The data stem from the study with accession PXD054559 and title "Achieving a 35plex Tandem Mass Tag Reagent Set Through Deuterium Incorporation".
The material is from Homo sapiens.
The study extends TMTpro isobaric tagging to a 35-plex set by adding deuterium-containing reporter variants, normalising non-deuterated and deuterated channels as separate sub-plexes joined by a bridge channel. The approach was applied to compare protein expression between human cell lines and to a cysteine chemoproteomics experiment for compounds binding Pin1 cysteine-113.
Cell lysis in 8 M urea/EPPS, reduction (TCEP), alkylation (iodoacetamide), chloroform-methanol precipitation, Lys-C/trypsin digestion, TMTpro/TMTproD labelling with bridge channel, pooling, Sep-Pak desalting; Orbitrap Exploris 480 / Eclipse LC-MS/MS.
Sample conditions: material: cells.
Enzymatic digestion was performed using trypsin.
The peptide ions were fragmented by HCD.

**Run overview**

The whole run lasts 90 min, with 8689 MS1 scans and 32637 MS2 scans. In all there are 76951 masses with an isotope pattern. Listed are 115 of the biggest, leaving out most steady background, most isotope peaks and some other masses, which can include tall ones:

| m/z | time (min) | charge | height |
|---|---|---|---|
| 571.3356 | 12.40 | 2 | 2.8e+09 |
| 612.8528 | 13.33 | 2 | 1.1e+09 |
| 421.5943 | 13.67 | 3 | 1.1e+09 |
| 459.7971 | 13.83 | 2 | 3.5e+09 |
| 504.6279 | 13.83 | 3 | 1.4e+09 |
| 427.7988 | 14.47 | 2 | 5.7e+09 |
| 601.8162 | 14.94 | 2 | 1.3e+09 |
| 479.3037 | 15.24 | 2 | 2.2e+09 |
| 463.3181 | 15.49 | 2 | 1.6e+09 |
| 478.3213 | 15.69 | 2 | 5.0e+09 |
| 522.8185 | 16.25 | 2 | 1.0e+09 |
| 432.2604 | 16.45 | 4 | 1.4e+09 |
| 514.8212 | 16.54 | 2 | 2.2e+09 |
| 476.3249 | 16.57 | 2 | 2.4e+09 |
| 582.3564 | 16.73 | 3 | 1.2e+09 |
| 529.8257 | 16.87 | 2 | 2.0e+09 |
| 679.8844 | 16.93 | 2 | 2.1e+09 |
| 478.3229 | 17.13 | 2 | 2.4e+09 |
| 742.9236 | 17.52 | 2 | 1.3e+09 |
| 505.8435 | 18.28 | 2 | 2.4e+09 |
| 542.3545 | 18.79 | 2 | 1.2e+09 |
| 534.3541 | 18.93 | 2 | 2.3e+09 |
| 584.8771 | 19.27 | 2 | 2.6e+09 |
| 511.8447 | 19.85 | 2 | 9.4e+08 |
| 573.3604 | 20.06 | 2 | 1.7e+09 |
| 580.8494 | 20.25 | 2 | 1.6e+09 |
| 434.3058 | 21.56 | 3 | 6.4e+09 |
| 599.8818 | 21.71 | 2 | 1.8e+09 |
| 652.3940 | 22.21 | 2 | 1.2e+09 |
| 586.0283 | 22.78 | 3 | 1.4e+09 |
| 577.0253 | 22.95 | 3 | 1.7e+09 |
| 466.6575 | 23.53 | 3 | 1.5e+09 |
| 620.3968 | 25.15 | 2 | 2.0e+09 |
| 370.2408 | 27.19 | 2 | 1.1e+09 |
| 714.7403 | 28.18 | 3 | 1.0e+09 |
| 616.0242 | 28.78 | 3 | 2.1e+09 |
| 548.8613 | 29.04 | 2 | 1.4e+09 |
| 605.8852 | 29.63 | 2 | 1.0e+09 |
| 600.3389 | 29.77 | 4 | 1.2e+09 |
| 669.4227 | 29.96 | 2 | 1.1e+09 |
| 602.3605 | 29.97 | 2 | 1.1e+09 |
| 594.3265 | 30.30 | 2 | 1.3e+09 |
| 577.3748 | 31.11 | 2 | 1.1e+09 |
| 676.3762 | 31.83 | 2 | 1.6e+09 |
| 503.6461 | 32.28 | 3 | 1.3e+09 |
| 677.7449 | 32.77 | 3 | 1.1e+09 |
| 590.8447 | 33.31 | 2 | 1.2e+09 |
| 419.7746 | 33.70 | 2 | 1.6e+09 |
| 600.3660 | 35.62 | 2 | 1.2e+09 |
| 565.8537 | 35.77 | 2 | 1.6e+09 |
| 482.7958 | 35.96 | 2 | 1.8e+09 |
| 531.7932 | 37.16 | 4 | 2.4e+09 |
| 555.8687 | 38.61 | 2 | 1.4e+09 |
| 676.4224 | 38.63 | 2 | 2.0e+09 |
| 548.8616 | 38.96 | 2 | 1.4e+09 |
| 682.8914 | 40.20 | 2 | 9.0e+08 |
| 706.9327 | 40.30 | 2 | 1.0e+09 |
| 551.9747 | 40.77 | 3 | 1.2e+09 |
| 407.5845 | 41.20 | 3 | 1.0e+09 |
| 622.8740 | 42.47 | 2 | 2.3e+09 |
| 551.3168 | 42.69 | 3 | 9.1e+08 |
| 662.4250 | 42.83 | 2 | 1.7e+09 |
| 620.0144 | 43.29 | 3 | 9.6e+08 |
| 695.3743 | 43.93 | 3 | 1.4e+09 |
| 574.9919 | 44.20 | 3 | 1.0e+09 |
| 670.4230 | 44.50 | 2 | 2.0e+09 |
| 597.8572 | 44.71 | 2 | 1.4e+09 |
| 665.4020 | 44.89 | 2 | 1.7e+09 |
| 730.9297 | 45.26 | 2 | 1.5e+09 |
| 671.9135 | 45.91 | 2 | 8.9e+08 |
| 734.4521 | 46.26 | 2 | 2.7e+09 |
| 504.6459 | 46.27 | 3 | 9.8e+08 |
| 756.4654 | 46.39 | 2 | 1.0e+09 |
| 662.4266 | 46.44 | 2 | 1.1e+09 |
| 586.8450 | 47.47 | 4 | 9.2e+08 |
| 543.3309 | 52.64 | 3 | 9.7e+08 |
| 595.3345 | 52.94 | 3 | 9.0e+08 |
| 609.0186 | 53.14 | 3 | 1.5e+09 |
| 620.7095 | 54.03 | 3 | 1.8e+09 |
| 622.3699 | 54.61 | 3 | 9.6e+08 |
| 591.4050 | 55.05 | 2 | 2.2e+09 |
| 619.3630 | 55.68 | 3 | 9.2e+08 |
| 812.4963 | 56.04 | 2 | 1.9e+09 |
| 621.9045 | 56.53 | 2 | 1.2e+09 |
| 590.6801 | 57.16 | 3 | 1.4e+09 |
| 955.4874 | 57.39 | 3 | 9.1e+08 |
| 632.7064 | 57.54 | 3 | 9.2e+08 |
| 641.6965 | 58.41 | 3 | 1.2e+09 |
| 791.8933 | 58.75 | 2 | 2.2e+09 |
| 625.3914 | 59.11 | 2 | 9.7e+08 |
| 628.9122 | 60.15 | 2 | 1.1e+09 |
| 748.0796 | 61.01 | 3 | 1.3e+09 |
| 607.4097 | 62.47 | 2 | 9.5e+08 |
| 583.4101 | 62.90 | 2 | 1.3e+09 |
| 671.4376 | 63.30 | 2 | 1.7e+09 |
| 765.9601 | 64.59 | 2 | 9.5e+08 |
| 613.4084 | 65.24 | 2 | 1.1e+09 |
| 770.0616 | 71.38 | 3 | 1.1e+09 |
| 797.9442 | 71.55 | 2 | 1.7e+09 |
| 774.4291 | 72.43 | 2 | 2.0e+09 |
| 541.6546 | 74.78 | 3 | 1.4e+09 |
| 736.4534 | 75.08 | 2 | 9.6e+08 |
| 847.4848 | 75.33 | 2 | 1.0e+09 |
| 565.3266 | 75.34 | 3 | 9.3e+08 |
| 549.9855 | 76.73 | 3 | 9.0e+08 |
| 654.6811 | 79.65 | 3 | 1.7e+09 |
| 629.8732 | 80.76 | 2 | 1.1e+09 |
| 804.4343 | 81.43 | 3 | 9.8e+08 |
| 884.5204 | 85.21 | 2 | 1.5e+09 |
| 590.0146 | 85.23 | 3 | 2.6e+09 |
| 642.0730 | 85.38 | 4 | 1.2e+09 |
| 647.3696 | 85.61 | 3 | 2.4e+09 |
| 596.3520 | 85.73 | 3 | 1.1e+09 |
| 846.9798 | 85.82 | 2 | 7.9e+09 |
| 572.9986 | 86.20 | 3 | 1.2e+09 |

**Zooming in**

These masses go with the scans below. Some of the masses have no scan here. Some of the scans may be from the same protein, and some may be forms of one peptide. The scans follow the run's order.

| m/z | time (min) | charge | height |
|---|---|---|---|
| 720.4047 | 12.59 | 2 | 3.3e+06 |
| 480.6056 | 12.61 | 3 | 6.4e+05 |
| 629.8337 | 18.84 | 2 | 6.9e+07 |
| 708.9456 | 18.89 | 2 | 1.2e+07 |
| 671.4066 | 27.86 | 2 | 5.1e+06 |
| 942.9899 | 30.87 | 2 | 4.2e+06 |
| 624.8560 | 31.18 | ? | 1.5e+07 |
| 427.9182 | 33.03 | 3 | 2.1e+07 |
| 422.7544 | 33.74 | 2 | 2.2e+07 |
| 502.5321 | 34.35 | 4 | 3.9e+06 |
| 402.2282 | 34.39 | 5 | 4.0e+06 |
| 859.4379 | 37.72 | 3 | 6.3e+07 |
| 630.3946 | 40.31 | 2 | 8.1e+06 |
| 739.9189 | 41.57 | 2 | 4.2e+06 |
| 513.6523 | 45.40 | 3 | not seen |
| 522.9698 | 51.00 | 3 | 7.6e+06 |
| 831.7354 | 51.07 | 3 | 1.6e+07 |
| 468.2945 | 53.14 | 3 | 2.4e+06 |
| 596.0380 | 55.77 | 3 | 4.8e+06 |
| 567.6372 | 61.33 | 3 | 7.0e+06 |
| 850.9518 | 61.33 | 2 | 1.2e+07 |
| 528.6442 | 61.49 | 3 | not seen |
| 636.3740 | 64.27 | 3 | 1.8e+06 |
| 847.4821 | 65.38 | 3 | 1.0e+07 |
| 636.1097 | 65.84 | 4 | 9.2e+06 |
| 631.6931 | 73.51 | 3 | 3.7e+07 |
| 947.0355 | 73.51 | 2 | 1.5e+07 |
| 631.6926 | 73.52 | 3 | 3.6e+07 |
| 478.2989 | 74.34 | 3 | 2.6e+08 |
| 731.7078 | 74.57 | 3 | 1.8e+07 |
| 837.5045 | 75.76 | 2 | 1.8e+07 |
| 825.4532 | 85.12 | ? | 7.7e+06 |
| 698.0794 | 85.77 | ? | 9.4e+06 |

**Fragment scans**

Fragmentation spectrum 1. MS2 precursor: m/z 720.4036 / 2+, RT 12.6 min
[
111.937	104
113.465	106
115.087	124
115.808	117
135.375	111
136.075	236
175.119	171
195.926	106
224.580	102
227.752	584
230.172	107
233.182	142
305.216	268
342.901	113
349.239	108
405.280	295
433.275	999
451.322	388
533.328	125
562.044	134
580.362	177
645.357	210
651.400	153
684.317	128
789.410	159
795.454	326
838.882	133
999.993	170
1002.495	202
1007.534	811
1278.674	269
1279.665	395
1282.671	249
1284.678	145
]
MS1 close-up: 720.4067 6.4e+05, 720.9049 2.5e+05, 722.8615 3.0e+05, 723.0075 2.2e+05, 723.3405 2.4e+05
Peak annotations: y1 = 451.322 | y2 = 580.362 | y3 = 651.400 | y5 = 795.454 | y7 = 1007.534 | b1 = 433.275 | b3 = 645.357 | b5 = 789.410 | a1 = 405.280 | intact tag = 305.216
Peptide candidates:
1. (tmtpro)-QPDGSAEK(tmtpro) | very likely, 95%
Protein: Nuclease EXOG, mitochondrial (EXOG, Q9Y2C4)

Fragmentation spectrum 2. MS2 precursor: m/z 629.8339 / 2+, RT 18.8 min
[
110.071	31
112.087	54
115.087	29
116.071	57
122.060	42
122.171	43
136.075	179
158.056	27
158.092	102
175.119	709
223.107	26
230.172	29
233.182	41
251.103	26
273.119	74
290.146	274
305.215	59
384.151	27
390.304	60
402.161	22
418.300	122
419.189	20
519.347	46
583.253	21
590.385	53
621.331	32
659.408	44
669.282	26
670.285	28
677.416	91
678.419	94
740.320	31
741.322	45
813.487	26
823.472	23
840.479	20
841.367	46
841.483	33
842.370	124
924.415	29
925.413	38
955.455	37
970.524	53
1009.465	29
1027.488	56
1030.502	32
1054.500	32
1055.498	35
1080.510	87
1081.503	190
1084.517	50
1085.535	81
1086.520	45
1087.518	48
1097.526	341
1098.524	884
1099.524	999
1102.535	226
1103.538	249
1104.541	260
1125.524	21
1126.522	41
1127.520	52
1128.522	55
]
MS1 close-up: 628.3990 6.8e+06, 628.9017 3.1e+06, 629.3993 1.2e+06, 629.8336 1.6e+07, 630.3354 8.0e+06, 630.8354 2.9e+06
Peak annotations: y1 = 175.119 | y2 = 290.146 | y3 = 419.189 | y5 = 669.282 | y6 = 740.320 | y7 = 841.367 | b1 = 418.300 | b2 = 519.347 | b3 = 590.385 | b4 = 677.416 | b5 = 840.479 | y1-17 = 158.092 | y2-17 = 273.119 | y3-17 = 402.161 | b4-18 = 659.408 | a1 = 390.304 | imm(R-17) = 112.087 | imm(Y) = 136.075 | intact tag = 305.215
Peptide candidates:
1. (tmtpro)-ITASYEDR | near certain, 99%
Protein: Junctional adhesion molecule A (F11R, Q9Y624)

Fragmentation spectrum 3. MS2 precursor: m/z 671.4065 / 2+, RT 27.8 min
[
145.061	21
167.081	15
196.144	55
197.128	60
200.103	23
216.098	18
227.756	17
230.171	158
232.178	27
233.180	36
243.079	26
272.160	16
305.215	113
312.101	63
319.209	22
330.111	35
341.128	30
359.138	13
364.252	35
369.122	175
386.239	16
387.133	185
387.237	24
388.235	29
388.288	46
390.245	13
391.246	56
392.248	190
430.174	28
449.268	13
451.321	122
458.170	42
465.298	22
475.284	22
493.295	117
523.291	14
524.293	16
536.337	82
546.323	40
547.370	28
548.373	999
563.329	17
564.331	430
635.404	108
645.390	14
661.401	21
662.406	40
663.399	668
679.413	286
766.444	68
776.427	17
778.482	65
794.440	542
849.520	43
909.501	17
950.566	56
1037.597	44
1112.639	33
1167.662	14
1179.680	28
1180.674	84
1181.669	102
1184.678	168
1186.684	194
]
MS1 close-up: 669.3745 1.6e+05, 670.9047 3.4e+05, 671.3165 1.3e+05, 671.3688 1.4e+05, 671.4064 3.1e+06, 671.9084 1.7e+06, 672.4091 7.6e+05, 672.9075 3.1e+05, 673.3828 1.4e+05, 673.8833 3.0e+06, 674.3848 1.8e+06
Peak annotations: y1 = 451.321 | y2 = 548.373 | y3 = 679.413 | y4 = 778.482 | y5 = 849.520 | y6 = 950.566 | b1 = 392.248 | b2 = 493.295 | b3 = 564.331 | b4 = 663.399 | b5 = 794.440 | y3-18 = 661.401 | b2-18 = 475.284 | b3-18 = 546.323 | b4-18 = 645.390 | b5-18 = 776.427 | a1 = 364.252 | a2 = 465.298 | a3 = 536.337 | a4 = 635.404 | a5 = 766.444 | prec-18^2 = 662.406 | TAV internal = 272.160 | intact tag = 305.215
Peptide candidates:
1. (tmtpro)-STAVMPK(tmtpro) | near certain, 99%
Protein: S phase cyclin A-associated protein in the endoplasmic reticulum (SCAPER, Q9BY12)

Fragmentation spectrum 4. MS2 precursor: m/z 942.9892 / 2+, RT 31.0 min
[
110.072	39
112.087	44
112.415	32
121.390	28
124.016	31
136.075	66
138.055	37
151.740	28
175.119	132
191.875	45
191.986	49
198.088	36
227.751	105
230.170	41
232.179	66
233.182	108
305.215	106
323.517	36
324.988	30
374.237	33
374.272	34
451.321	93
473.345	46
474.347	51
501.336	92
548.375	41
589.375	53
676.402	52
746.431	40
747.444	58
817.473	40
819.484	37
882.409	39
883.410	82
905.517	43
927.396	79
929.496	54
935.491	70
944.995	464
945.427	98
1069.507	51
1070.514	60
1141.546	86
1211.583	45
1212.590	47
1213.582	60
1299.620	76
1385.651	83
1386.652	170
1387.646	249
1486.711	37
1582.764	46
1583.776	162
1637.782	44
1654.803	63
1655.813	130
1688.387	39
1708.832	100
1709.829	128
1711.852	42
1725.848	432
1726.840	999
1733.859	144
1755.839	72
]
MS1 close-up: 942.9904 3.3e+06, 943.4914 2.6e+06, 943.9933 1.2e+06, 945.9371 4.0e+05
Peak annotations: no assignments
Peptide candidates: no reliable match

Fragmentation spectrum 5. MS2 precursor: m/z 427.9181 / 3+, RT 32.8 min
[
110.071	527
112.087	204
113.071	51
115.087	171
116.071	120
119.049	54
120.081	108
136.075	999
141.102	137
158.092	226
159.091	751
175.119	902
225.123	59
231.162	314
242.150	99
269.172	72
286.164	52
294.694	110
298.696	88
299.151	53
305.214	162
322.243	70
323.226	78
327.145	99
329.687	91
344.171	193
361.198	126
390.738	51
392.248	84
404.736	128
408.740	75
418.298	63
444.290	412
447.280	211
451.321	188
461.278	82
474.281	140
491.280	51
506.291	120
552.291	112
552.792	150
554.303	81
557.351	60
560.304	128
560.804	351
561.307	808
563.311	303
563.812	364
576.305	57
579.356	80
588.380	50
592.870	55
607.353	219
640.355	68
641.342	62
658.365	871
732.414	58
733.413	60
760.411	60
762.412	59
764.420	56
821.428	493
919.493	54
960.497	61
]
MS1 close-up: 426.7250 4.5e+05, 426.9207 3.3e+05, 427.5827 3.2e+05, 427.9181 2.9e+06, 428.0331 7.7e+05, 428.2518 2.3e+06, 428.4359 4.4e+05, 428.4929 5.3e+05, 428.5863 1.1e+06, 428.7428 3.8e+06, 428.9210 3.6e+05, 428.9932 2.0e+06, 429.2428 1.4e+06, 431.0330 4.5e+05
Peak annotations: y1 = 175.119 | y2 = 361.198 | y3 = 474.281 | y4 = 561.307 | y5 = 658.365 | y5^2 = 329.687 | y6 = 821.428 | b1^2 = 231.162 | b4^2 = 404.736 | b5^2 = 461.278 | y1-17 = 158.092 | y2-17 = 344.171 | y5-18 = 640.355 | y5-17 = 641.342 | b2-17 = 607.353 | imm(R-17) = 112.087 | imm(Y) = 136.075 | imm(W) = 159.091 | intact tag = 305.214
Peptide candidates:
1. (tmtpro)-RYPSLWR | near certain, 99%
Protein: SWI/SNF-related matrix-associated actin-dependent regulator of chromatin subfamily B member 1 (SMARCB1, Q12824)

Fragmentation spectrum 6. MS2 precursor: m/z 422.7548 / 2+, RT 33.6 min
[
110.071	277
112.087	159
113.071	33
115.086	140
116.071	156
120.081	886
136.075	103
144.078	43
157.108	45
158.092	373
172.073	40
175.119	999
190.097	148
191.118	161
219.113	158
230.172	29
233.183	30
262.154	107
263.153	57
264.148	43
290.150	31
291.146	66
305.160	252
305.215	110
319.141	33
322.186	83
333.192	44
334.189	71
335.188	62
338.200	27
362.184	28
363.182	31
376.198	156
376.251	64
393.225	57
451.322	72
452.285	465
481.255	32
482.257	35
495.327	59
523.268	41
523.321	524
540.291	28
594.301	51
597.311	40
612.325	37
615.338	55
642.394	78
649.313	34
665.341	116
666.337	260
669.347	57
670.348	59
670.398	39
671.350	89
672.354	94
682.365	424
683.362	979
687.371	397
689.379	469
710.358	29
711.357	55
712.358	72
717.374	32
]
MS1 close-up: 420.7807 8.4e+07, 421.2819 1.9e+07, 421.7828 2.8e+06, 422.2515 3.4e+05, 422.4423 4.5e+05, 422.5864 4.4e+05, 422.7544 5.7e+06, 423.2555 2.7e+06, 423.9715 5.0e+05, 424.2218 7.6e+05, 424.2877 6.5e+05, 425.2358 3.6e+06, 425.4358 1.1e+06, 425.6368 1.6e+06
Peak annotations: no assignments
Peptide candidates: no peptide assigned

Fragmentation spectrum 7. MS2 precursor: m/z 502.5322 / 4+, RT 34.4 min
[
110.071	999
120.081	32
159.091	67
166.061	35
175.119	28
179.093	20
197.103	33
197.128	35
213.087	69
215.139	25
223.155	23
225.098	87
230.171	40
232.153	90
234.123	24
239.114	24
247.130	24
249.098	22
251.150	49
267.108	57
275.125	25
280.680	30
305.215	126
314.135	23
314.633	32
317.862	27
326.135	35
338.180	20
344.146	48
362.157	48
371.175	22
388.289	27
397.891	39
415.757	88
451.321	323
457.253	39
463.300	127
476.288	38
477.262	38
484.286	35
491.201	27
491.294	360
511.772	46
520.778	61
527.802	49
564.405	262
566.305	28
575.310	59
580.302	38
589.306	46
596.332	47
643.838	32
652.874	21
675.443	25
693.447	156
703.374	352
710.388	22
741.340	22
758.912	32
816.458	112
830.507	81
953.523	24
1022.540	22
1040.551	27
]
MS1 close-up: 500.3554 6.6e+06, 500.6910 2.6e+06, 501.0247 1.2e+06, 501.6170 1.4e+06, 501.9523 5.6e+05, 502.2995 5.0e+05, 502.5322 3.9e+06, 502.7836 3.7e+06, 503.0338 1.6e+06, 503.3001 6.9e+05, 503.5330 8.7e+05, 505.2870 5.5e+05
Peak annotations: y1 = 451.321 | y2 = 564.405 | y3 = 693.447 | y4 = 830.507 | y4^2 = 415.757 | y5^2 = 484.286 | y6^2 = 527.802 | y7^2 = 596.332 | y7^3 = 397.891 | y8^2 = 652.874 | y9^2 = 710.388 | y10^2 = 758.912 | b1 = 491.294 | b3 = 703.374 | b4 = 816.458 | b5 = 953.523 | b5^2 = 477.262 | b6 = 1040.551 | b6^2 = 520.778 | b7^2 = 589.306 | y3-18 = 675.443 | b6-18 = 1022.540 | b6-18^2 = 511.772 | b7-18^2 = 580.302 | a1 = 463.300 | HS-28 internal = 197.103 | PD internal = 213.087 | LH-28 internal = 223.155 | HS internal = 225.098 | HE-28 internal = 239.114 | HH-28 internal = 247.130 | HE-18 internal = 249.098 | LH internal = 251.150 | HE internal = 267.108 | HH internal = 275.125 | LHS internal = 338.180 | HSH-18 internal = 344.146 | HSH internal = 362.157 | SHHE internal = 491.201 | imm(H) = 110.071 | imm(W) = 159.091 | intact tag = 305.215
Peptide candidates:
1. (tmtpro)-WPDLHSHHELK(tmtpro) | near certain, 99%
Protein: Mothers against decapentaplegic homolog 2 (SMAD2, Q15796)

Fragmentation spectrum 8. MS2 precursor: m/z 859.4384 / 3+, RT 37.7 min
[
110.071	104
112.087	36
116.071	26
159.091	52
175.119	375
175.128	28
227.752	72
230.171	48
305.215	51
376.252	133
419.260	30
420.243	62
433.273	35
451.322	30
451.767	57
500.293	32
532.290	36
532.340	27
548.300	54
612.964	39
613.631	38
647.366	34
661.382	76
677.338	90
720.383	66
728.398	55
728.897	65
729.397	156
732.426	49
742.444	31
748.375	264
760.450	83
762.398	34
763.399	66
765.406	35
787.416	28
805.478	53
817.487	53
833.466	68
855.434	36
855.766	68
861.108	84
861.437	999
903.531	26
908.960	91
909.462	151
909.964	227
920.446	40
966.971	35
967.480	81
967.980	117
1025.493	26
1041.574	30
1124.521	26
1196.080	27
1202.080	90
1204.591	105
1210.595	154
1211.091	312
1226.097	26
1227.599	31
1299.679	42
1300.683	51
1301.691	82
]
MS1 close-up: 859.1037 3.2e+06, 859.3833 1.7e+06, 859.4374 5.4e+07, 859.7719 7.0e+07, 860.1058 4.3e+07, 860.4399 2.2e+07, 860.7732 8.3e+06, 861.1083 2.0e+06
Peak annotations: no assignments
Peptide candidates: unassigned

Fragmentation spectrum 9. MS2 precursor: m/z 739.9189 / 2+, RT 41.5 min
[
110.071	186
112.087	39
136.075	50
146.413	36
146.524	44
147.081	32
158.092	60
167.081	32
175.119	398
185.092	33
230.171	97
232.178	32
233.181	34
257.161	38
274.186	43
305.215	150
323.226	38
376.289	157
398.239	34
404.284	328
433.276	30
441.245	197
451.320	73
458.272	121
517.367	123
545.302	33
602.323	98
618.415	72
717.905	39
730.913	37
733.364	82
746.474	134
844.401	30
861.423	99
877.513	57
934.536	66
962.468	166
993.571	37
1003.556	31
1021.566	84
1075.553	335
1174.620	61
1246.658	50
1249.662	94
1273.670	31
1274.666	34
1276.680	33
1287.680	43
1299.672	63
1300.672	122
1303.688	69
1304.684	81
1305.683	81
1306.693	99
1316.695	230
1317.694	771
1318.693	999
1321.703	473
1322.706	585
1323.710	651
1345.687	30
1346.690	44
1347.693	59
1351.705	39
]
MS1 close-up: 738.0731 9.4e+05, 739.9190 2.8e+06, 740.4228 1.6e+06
Peak annotations: y1 = 175.119 | y2 = 274.186 | y4 = 458.272 | y5 = 545.302 | y6 = 602.323 | y7 = 733.364 | y8 = 861.423 | y9 = 962.468 | y10 = 1075.553 | b1 = 404.284 | b2 = 517.367 | b3 = 618.415 | b4 = 746.474 | b5 = 877.513 | b6 = 934.536 | b7 = 1021.566 | y1-17 = 158.092 | y2-17 = 257.161 | y4-17 = 441.245 | y8-17 = 844.401 | b7-18 = 1003.556 | b10-17 = 1287.680 | a1 = 376.289 | a7 = 993.571 | prec-18^2 = 730.913 | imm(R-17) = 112.087 | intact tag = 305.215
Peptide candidates:
1. (tmtpro)-VLTQMGSPSVR | near certain, 99%
Protein: Mothers against decapentaplegic homolog 2 (SMAD2, Q15796)

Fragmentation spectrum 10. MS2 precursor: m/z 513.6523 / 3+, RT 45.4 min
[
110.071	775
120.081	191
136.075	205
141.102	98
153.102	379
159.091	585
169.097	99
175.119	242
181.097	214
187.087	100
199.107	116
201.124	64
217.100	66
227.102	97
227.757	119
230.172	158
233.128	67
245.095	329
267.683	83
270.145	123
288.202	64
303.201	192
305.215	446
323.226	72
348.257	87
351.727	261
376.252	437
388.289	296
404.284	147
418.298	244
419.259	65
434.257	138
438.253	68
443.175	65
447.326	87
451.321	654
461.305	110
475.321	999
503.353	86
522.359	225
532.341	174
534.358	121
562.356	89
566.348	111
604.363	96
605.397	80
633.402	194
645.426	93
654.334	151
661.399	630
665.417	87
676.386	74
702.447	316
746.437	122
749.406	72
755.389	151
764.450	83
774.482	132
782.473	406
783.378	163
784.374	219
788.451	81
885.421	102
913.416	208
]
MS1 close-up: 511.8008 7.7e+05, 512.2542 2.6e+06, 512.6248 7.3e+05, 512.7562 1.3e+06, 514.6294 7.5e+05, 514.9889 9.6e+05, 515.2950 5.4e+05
Peak annotations: y1 = 451.321 | b1 = 418.298 | b2 = 475.321 | b3 = 532.341 | b4 = 645.426 | b5 = 702.447 | a2 = 447.326 | intact tag = 305.215
Peptide candidates:
1. (tmtpro)-IGGIGASEVK(tmtpro) | likely, 80%
Protein: Alpha-tectorin (TECTA, O75443), if the peptide is right

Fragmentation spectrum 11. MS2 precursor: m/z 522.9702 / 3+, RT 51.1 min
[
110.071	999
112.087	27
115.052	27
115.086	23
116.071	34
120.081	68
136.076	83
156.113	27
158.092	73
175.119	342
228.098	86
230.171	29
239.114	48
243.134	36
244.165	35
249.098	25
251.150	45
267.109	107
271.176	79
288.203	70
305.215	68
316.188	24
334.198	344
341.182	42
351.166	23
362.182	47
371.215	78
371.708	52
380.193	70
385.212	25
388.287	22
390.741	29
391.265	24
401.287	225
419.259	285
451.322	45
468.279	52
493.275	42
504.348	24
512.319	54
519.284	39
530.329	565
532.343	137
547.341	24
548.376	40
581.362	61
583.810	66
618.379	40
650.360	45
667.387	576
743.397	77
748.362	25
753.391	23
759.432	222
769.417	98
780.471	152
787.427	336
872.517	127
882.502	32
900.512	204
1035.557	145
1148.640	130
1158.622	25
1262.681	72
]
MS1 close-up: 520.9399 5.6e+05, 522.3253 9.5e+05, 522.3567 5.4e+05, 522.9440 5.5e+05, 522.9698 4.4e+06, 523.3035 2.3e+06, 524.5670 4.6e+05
Peak annotations: y1 = 175.119 | y2 = 288.203 | y3 = 401.287 | y4 = 530.329 | y5 = 667.387 | y5^2 = 334.198 | y6 = 780.471 | y6^2 = 390.741 | y9 = 1035.557 | y10 = 1148.640 | b1 = 419.259 | b2 = 532.343 | b5 = 787.427 | b6 = 900.512 | b7^2 = 519.284 | b8^2 = 583.810 | y1-17 = 158.092 | y2-17 = 271.176 | y4-18 = 512.319 | y5-17 = 650.360 | b5-18 = 769.417 | b6-18 = 882.502 | b9-17 = 1262.681 | a1 = 391.265 | a2 = 504.348 | a5 = 759.432 | a6 = 872.517 | HE-28 internal = 239.114 | EL internal = 243.134 | HE-18 internal = 249.098 | LH internal = 251.150 | HE internal = 267.109 | LHE-18 internal = 362.182 | LHE internal = 380.193 | LHEL internal = 493.275 | imm(H) = 110.071 | imm(R-17) = 112.087 | intact tag = 305.215
Peptide candidates:
1. (tmtpro)-NLN(-nh3)GTLHELLR | likely, 70%
Protein: Delta-1-pyrroline-5-carboxylate synthase (ALDH18A1, P54886), if the peptide is right

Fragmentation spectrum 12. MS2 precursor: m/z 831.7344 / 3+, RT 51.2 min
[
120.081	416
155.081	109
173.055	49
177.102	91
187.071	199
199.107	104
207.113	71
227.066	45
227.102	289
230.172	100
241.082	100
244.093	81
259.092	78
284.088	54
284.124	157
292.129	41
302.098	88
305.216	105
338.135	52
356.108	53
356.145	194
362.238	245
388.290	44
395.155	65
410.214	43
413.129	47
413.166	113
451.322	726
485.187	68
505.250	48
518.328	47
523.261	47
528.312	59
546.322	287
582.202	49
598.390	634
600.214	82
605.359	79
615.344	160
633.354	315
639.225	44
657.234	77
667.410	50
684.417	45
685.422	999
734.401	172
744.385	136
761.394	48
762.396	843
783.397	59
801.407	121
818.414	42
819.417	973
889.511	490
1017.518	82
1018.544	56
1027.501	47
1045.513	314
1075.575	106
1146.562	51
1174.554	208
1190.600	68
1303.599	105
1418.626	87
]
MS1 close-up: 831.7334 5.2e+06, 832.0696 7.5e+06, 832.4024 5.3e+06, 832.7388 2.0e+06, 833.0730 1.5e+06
Peak annotations: y1 = 451.322 | y2 = 598.390 | y3 = 685.422 | y5 = 889.511 | y6 = 1018.544 | y7 = 1075.575 | y8 = 1190.600 | b1 = 362.238 | b3 = 546.322 | b4 = 633.354 | b5 = 762.396 | b6 = 819.417 | b8 = 1045.513 | b9 = 1174.554 | b10 = 1303.599 | b11 = 1418.626 | y3-18 = 667.410 | b3-18 = 528.312 | b4-18 = 615.344 | b5-18 = 744.385 | b6-18 = 801.407 | b8-18 = 1027.501 | a3 = 518.328 | a4 = 605.359 | a5 = 734.401 | a8 = 1017.518 | a9 = 1146.562 | GP internal = 155.081 | DG internal = 173.055 | EG internal = 187.071 | PE-28 internal = 199.107 | PE internal = 227.102 | EE-18 internal = 241.082 | GEG internal = 244.093 | EE internal = 259.092 | EDG-18 internal = 284.088 | EGP internal = 284.124 | GFS internal = 292.129 | EDG internal = 302.098 | PEE-18 internal = 338.135 | PEE internal = 356.145 | EGPE internal = 413.166 | PEEE internal = 485.187 | PEEED internal = 600.214 | PEEEDG internal = 657.234 | imm(F) = 120.081 | intact tag = 305.216
Peptide candidates:
1. (tmtpro)-GPSSEGPEEEDGEGFSFK(tmtpro) | near certain, 99%
Protein: Matrix-remodeling-associated protein 7 (MXRA7, P84157)

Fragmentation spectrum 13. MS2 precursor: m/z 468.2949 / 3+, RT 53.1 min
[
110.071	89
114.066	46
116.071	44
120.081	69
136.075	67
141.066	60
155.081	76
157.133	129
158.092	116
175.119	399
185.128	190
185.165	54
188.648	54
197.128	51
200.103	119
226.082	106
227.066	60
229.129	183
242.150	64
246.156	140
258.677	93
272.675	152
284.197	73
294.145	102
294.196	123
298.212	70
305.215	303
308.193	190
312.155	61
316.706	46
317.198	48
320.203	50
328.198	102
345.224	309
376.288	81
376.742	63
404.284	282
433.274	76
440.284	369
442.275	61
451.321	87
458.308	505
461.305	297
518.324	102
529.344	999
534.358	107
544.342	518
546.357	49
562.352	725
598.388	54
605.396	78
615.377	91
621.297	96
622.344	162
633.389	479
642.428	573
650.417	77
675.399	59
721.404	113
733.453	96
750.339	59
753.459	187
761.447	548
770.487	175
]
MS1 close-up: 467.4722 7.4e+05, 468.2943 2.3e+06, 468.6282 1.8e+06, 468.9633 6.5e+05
Peak annotations: y1 = 175.119 | y2 = 246.156 | y3 = 345.224 | y4 = 458.308 | y5 = 529.344 | y6 = 642.428 | y7 = 770.487 | b1 = 404.284 | b2 = 461.305 | b3 = 562.352 | b4 = 633.389 | b5 = 761.447 | y1-17 = 158.092 | y2-17 = 229.129 | y3-17 = 328.198 | y7-17 = 753.459 | b3-18 = 544.342 | b4-18 = 615.377 | a1 = 376.288 | a3 = 534.358 | a4 = 605.396 | a5 = 733.453 | LA-28 internal = 157.133 | LA internal = 185.128 | AQ internal = 200.103 | QL internal = 242.150 | ALV internal = 284.197 | LAL internal = 298.212 | intact tag = 305.215
Peptide candidates:
1. (tmtpro)-VGTAQLALVAR | near certain, 99%
Protein: Translation initiation factor eIF2B subunit delta (EIF2B4, Q9UI10)

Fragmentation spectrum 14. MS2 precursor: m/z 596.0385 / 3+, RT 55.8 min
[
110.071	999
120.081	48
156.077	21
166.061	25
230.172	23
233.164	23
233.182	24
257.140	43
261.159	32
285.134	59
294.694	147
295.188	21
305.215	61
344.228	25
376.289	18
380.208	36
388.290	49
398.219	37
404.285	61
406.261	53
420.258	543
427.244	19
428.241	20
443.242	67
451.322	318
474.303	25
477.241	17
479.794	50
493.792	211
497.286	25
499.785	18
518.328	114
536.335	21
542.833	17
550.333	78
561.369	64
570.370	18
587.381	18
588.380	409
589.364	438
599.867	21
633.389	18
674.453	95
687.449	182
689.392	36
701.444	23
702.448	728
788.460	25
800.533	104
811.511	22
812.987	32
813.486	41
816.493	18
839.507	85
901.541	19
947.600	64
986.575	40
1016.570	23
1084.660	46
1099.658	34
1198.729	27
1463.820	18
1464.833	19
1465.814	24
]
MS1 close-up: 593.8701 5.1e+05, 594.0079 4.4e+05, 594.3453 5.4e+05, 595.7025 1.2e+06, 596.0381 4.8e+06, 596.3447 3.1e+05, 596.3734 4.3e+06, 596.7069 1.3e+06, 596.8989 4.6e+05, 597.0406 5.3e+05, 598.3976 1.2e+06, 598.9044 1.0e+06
Peak annotations: y1 = 451.322 | y2 = 588.380 | y2^2 = 294.694 | y3 = 687.449 | y3^2 = 344.228 | y4 = 800.533 | y5 = 947.600 | y5^2 = 474.303 | y6 = 1084.660 | y6^2 = 542.833 | b1 = 404.285 | b2 = 518.328 | b3 = 589.364 | b4 = 702.448 | b5 = 839.507 | b5^2 = 420.258 | b6 = 986.575 | b6^2 = 493.792 | b7 = 1099.658 | b7^2 = 550.333 | b8 = 1198.729 | b8^2 = 599.867 | y2-18 = 570.370 | a1 = 376.289 | a3 = 561.369 | a4 = 674.453 | a5 = 811.511 | FL-28 internal = 233.164 | HF-28 internal = 257.140 | FL internal = 261.159 | HF internal = 285.134 | IHF internal = 398.219 | HFLV internal = 497.286 | imm(H) = 110.071 | imm(F) = 120.081 | intact tag = 305.215
Peptide candidates:
1. (tmtpro)-VNAIHFLVHK(tmtpro) | near certain, 99%
Protein: Rho GTPase-activating protein 10 (ARHGAP10, A1A4S6)

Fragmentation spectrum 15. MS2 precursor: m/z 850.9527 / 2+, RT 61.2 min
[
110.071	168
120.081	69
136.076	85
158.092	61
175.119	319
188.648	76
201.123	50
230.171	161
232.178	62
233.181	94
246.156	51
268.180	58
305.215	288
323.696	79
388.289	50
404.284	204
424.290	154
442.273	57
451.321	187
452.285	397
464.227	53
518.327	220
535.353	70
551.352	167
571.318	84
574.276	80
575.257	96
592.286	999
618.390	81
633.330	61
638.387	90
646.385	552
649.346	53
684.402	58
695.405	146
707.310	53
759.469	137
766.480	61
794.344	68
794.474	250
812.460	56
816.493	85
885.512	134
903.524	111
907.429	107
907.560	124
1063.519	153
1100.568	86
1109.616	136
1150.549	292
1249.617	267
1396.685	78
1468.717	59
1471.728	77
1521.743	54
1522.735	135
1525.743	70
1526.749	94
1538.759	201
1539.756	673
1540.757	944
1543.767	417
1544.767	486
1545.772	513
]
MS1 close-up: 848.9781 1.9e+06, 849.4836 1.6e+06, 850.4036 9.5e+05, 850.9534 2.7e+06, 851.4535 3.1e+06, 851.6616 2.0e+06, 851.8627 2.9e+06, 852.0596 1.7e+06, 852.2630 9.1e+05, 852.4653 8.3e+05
Peak annotations: y1 = 175.119 | y2 = 246.156 | y4 = 464.227 | y5 = 592.286 | y6 = 707.310 | y7 = 794.344 | y8 = 907.429 | y10 = 1063.519 | y11 = 1150.549 | y12 = 1249.617 | b1 = 452.285 | b2 = 551.352 | b3 = 638.387 | b4 = 695.405 | b5 = 794.474 | b6 = 907.560 | b8 = 1109.616 | y1-17 = 158.092 | y5-18 = 574.276 | y5-17 = 575.257 | a1 = 424.290 | a5 = 766.480 | imm(F) = 120.081 | intact tag = 305.215
Peptide candidates:
1. (tmtpro)-FVSGVLSDQMSAR | near certain, 99%
Protein: Glucose-6-phosphate exchanger SLC37A4 (SLC37A4, O43826)

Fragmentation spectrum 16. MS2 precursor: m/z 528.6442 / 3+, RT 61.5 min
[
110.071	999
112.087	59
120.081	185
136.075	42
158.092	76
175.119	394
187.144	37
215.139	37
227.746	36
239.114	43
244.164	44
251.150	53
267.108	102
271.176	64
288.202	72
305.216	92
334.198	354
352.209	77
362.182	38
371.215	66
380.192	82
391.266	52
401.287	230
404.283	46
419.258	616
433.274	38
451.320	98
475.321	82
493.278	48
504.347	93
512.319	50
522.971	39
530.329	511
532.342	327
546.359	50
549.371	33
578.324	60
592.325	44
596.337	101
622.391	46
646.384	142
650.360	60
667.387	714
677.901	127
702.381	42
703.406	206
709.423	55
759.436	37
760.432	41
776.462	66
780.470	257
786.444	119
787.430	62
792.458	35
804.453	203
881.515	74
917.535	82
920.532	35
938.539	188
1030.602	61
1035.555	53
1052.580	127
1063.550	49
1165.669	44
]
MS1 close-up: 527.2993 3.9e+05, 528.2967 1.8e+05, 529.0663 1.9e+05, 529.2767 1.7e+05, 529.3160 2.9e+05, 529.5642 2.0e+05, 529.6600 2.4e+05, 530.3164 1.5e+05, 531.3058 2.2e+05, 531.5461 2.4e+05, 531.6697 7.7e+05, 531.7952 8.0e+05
Peak annotations: y1 = 175.119 | y2 = 288.202 | y3 = 401.287 | y4 = 530.329 | y5 = 667.387 | y5^2 = 334.198 | y6 = 780.470 | y7 = 881.515 | y8 = 938.539 | y9 = 1052.580 | y10 = 1165.669 | b1 = 419.258 | b2 = 532.342 | b3 = 646.384 | b4 = 703.406 | b5 = 804.453 | b6 = 917.535 | b8^2 = 592.325 | y1-17 = 158.092 | y2-17 = 271.176 | y4-18 = 512.319 | y5-17 = 650.360 | y8-18 = 920.532 | y9-17 = 1035.555 | b5-18 = 786.444 | b5-17 = 787.430 | a1 = 391.266 | a2 = 504.347 | a5 = 776.462 | prec-17^3 = 522.971 | prec^2 = 792.458 | TL-28 internal = 187.144 | TL internal = 215.139 | HE-28 internal = 239.114 | LH internal = 251.150 | HE internal = 267.108 | LHE-18 internal = 362.182 | LHE internal = 380.192 | LHEL internal = 493.278 | imm(H) = 110.071 | imm(R-17) = 112.087 | intact tag = 305.216
Peptide candidates:
1. (tmtpro)-NLNGTLHELLR | near certain, 99%
Protein: Delta-1-pyrroline-5-carboxylate synthase (ALDH18A1, P54886)

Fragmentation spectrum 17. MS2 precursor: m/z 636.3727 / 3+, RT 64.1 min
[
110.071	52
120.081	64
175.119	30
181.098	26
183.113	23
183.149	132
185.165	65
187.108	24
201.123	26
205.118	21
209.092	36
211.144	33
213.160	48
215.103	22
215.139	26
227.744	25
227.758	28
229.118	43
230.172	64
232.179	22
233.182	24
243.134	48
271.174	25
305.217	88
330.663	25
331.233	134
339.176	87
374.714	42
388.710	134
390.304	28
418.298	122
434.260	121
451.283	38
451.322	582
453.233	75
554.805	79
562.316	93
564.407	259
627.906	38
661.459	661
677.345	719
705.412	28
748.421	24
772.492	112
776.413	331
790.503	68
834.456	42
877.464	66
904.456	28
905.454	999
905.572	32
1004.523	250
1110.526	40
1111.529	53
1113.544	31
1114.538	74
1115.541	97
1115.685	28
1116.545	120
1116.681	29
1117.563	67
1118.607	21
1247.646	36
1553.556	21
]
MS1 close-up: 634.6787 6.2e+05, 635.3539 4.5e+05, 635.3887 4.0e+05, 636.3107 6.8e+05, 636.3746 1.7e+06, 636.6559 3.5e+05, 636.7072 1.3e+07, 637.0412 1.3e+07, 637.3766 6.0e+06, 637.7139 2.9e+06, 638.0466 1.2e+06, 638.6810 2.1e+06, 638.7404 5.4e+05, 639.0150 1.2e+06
Peak annotations: y1 = 451.322 | y2 = 564.407 | y3 = 661.459 | y3^2 = 331.233 | y4 = 790.503 | b1 = 434.260 | b2 = 562.316 | b3 = 677.345 | b4 = 776.413 | b5 = 905.454 | b6 = 1004.523 | y4-18 = 772.492 | a4 = 748.421 | a5 = 877.464 | PL-28 internal = 183.149 | VL-28 internal = 185.165 | DV-28 internal = 187.108 | VE-28 internal = 201.123 | PL internal = 211.144 | VL internal = 213.160 | DV internal = 215.103 | LE-28 internal = 215.139 | VE internal = 229.118 | LE internal = 243.134 | intact tag = 305.217
Peptide candidates:
1. (tmtpro)-EQDVEVLEPLK(tmtpro) | near certain, 99%
Protein: Nucleosome-remodeling factor subunit BPTF (BPTF, Q12830)

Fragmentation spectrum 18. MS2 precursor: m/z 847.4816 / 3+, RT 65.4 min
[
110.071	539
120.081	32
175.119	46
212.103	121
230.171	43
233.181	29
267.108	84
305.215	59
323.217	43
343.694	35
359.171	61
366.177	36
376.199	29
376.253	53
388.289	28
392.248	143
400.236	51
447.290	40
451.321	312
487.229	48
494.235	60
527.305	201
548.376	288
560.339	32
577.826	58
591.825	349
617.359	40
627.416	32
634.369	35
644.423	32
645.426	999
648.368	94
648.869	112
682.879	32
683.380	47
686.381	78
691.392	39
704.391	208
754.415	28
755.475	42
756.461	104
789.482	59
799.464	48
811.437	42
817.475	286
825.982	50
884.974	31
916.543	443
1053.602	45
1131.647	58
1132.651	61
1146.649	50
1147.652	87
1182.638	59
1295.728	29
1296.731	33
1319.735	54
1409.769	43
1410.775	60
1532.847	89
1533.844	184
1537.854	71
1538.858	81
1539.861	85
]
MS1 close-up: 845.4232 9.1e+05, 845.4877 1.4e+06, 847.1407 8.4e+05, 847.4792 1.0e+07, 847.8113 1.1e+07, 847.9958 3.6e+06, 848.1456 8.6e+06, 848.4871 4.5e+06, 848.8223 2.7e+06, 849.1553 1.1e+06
Peak annotations: y1 = 451.321 | y2 = 548.376 | y3 = 645.426 | y3^2 = 323.217 | y7 = 1131.647 | b1 = 392.248 | b3 = 560.339 | b4 = 617.359 | b5 = 704.391 | b6 = 817.475 | b7 = 916.543 | b8 = 1053.602 | b8^2 = 527.305 | b9 = 1182.638 | b9^2 = 591.825 | b10 = 1295.728 | b10^2 = 648.368 | b11 = 1409.769 | y3-18 = 627.416 | y4-18 = 755.475 | y4-17 = 756.461 | b5-18 = 686.381 | b6-18 = 799.464 | a6 = 789.482 | NP internal = 212.103 | HE internal = 267.108 | PNF internal = 359.171 | VHE internal = 366.177 | PNFQ internal = 487.229 | HELN internal = 494.235 | imm(H) = 110.071 | imm(F) = 120.081 | intact tag = 305.215 | b10^2 M+1 = 648.869 | y7 M+1 = 1132.651 | b10 M+1 = 1296.731 | b11 M+1 = 1410.775
Peptide candidates:
1. (tmtpro)-SPAGSIVHELNPNFQPPK(tmtpro) | very likely, 90%
Protein: Asparagine--tRNA ligase, cytoplasmic (NARS1, O43776)

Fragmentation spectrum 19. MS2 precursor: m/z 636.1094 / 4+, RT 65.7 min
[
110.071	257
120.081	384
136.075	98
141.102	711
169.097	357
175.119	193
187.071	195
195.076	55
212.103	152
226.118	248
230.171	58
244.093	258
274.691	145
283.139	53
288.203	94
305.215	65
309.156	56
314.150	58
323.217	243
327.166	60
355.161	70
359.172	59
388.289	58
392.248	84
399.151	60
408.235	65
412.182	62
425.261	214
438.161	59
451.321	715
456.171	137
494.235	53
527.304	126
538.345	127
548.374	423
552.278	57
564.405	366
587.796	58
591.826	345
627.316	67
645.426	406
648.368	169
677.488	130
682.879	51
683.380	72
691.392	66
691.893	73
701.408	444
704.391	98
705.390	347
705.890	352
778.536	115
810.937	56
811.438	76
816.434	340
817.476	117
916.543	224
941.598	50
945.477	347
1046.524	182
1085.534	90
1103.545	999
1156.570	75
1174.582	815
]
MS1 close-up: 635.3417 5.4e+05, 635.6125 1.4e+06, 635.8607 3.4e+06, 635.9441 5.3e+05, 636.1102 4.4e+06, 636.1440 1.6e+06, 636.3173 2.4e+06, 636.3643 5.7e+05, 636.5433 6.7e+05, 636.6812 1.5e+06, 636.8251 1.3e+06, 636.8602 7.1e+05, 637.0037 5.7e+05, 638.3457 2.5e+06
Peak annotations: y1 = 451.321 | y2 = 548.374 | y2^2 = 274.691 | y3 = 645.426 | y3^2 = 323.217 | b1 = 392.248 | b5 = 704.391 | b6 = 817.476 | b7 = 916.543 | b8^2 = 527.304 | b9^2 = 591.826 | b10^2 = 648.368 | b11^2 = 705.390 | b13^2 = 810.937 | PAG internal = 226.118 | PNF internal = 359.172 | HELN internal = 494.235 | imm(H) = 110.071 | imm(F) = 120.081 | intact tag = 305.215 | b11^2 M+1 = 705.890 | b13^2 M+1 = 811.438
Peptide candidates:
1. (tmtpro)-SPAGSIVHELNPNFQPPK(tmtpro) picked at isotope +1 | near certain, 98%
Protein: Asparagine--tRNA ligase, cytoplasmic (NARS1, O43776)

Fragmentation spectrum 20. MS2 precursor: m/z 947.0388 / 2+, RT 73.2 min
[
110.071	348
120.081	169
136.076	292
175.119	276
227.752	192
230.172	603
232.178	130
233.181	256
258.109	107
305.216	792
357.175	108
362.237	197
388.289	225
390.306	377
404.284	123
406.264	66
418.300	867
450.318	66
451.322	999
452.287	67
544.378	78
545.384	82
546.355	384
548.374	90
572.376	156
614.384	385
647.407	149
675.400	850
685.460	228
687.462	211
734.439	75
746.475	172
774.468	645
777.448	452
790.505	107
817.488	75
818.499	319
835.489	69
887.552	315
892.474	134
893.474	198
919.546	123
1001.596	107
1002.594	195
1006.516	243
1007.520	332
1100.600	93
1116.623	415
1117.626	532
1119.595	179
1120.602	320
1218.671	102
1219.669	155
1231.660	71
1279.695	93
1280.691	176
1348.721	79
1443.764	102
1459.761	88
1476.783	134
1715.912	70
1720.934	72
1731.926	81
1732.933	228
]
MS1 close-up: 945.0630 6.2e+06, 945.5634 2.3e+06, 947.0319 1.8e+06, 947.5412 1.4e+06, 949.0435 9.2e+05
Peak annotations: y1 = 451.322 | y2 = 614.384 | y3 = 777.448 | y4 = 892.474 | y5 = 1006.516 | y6 = 1119.595 | y7 = 1218.671 | b1 = 418.300 | b2 = 546.355 | b3 = 675.400 | b4 = 774.468 | b5 = 887.552 | b6 = 1001.596 | b7 = 1116.623 | b8 = 1279.695 | a1 = 390.306 | a3 = 647.407 | a4 = 746.475 | QE internal = 258.109 | QEV internal = 357.175 | imm(Y) = 136.076 | intact tag = 305.216 | b7 M+1 = 1117.626
Peptide candidates:
1. (tmtpro)-LQEVLNDYYK(tmtpro) | near certain, 99%
Protein: Protein LTV1 homolog (LTV1, Q96GA3)

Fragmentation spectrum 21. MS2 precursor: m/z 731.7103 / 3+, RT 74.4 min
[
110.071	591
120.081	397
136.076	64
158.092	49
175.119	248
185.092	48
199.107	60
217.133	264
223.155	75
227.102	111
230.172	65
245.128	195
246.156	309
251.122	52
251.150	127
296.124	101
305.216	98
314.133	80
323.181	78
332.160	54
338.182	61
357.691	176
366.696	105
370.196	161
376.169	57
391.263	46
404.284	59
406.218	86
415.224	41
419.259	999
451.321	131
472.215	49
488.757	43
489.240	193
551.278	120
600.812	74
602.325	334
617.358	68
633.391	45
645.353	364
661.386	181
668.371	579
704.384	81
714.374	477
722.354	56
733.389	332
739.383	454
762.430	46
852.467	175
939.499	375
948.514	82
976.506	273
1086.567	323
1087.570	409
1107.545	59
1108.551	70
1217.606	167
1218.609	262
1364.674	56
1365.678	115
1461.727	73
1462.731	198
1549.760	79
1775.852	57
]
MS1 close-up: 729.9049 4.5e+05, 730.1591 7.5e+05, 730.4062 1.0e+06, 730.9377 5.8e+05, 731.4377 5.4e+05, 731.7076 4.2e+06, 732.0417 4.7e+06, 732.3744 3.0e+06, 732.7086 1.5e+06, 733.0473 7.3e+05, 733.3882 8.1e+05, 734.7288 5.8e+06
Peak annotations: y1 = 175.119 | y2 = 246.156 | y4 = 489.240 | y5 = 602.325 | y6 = 739.383 | y6^2 = 370.196 | y7 = 852.467 | y8 = 939.499 | y9 = 1086.567 | y10 = 1217.606 | y11 = 1364.674 | y12 = 1461.727 | b1 = 419.259 | b3 = 645.353 | b6 = 976.506 | b7 = 1107.545 | y1-17 = 158.092 | y4-17 = 472.215 | y6-17 = 722.354 | b4-18 = 714.374 | a1 = 391.263 | a3 = 617.358 | a6 = 948.514 | SP internal = 185.092 | PE-28 internal = 199.107 | PF-28 internal = 217.133 | LH-28 internal = 223.155 | PE internal = 227.102 | PF internal = 245.128 | LH internal = 251.150 | PES-18 internal = 296.124 | PES internal = 314.133 | SPF internal = 332.160 | SLH internal = 338.182 | PFM internal = 376.169 | imm(H) = 110.071 | imm(F) = 120.081 | intact tag = 305.216 | y9 M+1 = 1087.570 | b7 M+1 = 1108.551
Peptide candidates:
1. (tmtpro)-NPESPFMFSLHLNEAR | near certain, 99%
Protein: Kinetochore protein Spc25 (SPC25, Q9HBM1)

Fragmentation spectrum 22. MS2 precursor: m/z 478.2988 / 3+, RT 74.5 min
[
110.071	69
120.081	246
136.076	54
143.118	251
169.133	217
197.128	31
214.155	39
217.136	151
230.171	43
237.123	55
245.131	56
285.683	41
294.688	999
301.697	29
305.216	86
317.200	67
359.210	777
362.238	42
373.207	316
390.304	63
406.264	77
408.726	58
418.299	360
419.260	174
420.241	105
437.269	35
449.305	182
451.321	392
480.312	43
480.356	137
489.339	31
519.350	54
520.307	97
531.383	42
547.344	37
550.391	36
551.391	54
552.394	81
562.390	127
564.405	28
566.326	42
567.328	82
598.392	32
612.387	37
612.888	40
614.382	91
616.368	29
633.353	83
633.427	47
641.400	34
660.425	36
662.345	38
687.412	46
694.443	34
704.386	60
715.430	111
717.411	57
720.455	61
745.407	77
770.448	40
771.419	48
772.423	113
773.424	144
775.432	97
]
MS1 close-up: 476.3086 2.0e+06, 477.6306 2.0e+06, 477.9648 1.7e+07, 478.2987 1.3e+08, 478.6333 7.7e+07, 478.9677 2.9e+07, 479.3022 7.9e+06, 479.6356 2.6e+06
Peak annotations: no assignments
Peptide candidates: unidentified

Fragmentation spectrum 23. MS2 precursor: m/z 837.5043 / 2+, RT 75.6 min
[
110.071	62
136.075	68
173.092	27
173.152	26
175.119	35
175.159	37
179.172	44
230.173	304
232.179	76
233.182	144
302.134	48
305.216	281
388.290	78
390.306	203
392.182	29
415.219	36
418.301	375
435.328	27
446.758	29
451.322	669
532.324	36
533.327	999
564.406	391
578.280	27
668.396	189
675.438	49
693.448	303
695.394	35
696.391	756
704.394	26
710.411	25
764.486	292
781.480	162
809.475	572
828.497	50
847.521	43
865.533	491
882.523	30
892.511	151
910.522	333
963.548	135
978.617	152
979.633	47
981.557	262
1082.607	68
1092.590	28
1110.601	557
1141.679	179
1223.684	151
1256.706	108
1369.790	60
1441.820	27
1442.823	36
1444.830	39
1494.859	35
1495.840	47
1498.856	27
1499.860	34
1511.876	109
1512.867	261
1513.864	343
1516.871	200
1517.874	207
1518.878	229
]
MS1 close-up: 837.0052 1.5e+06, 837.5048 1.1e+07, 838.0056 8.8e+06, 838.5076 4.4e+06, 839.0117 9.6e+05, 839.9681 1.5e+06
Peak annotations: y1 = 451.322 | y2 = 564.406 | y3 = 693.448 | y4 = 764.486 | y5 = 865.533 | y6 = 978.617 | y7 = 1141.679 | y8 = 1256.706 | b1 = 418.301 | b2 = 533.327 | b3 = 696.391 | b4 = 809.475 | b5 = 910.522 | b6 = 981.557 | b7 = 1110.601 | b8 = 1223.684 | y3-18 = 675.438 | y5-18 = 847.521 | b5-18 = 892.511 | b6-18 = 963.548 | b7-18 = 1092.590 | a1 = 390.306 | a3 = 668.396 | a4 = 781.480 | a5 = 882.523 | a7 = 1082.607 | prec-18^2 = 828.497 | TA internal = 173.092 | TAE internal = 302.134 | DYI internal = 392.182 | ITAE internal = 415.219 | imm(Y) = 136.075 | intact tag = 305.216
Peptide candidates:
1. (tmtpro)-LDYITAEIK(tmtpro) | near certain, 99%
Protein: Prefoldin subunit 6 (PFDN6, O15212)

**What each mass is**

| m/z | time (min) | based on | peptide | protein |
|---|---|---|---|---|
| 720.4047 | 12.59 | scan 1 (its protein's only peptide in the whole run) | (tmtpro)-QPDGSAEK(tmtpro) | EXOG (rests on one peptide) |
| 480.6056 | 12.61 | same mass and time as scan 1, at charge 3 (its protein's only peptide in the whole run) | (tmtpro)-QPDGSAEK(tmtpro) | EXOG (rests on one peptide) |
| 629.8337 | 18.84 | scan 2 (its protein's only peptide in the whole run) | (tmtpro)-ITASYEDR | F11R (rests on one peptide) |
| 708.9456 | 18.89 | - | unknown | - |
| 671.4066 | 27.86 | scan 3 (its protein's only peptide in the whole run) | (tmtpro)-STAVMPK(tmtpro) | SCAPER (rests on one peptide) |
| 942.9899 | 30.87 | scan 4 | unknown | - |
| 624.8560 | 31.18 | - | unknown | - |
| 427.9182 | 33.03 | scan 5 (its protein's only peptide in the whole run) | (tmtpro)-RYPSLWR | SMARCB1 (rests on one peptide) |
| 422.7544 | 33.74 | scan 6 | unknown | - |
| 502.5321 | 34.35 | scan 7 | (tmtpro)-WPDLHSHHELK(tmtpro) | SMAD2 |
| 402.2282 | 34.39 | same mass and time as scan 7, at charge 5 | (tmtpro)-WPDLHSHHELK(tmtpro) | SMAD2 |
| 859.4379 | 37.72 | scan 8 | unknown | - |
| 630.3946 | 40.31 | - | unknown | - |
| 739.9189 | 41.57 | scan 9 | (tmtpro)-VLTQMGSPSVR | SMAD2 |
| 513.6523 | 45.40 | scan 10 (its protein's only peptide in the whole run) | (tmtpro)-IGGIGASEVK(tmtpro) (uncertain) | TECTA, if the peptide is right (rests on one peptide) |
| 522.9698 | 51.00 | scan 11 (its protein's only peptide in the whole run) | (tmtpro)-NLN(-nh3)GTLHELLR (uncertain) | ALDH18A1, if the peptide is right (rests on one peptide) |
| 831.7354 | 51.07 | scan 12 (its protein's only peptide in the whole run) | (tmtpro)-GPSSEGPEEEDGEGFSFK(tmtpro) | MXRA7 (rests on one peptide) |
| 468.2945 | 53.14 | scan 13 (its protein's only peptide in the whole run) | (tmtpro)-VGTAQLALVAR | EIF2B4 (rests on one peptide) |
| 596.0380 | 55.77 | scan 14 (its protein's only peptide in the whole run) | (tmtpro)-VNAIHFLVHK(tmtpro) | ARHGAP10 (rests on one peptide) |
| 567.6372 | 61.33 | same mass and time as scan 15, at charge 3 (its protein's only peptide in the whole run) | (tmtpro)-FVSGVLSDQMSAR | SLC37A4 (rests on one peptide) |
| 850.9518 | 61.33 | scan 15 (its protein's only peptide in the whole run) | (tmtpro)-FVSGVLSDQMSAR | SLC37A4 (rests on one peptide) |
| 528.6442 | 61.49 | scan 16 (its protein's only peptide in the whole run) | (tmtpro)-NLNGTLHELLR | ALDH18A1 (rests on one peptide) |
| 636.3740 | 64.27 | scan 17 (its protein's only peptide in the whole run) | (tmtpro)-EQDVEVLEPLK(tmtpro) | BPTF (rests on one peptide) |
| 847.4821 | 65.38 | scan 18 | (tmtpro)-SPAGSIVHELNPNFQPPK(tmtpro) | NARS1 |
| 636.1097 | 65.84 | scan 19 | (tmtpro)-SPAGSIVHELNPNFQPPK(tmtpro) picked at isotope +1 | NARS1 |
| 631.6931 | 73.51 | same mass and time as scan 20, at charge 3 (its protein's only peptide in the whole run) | (tmtpro)-LQEVLNDYYK(tmtpro) | LTV1 (rests on one peptide) |
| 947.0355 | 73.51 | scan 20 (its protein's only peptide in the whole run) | (tmtpro)-LQEVLNDYYK(tmtpro) | LTV1 (rests on one peptide) |
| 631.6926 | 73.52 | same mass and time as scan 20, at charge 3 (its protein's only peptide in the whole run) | (tmtpro)-LQEVLNDYYK(tmtpro) | LTV1 (rests on one peptide) |
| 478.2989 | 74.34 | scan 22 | unknown | - |
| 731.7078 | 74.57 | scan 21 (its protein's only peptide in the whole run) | (tmtpro)-NPESPFMFSLHLNEAR | SPC25 (rests on one peptide) |
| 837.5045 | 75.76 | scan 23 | (tmtpro)-LDYITAEIK(tmtpro) | PFDN6 |
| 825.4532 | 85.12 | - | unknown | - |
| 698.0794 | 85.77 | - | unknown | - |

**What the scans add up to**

- Scans 7 and 9: 2 peptides of Mothers against decapentaplegic homolog 2 (SMAD2, Q15796). These scans cover residues 134-144 and 452-462 of its 467 residues.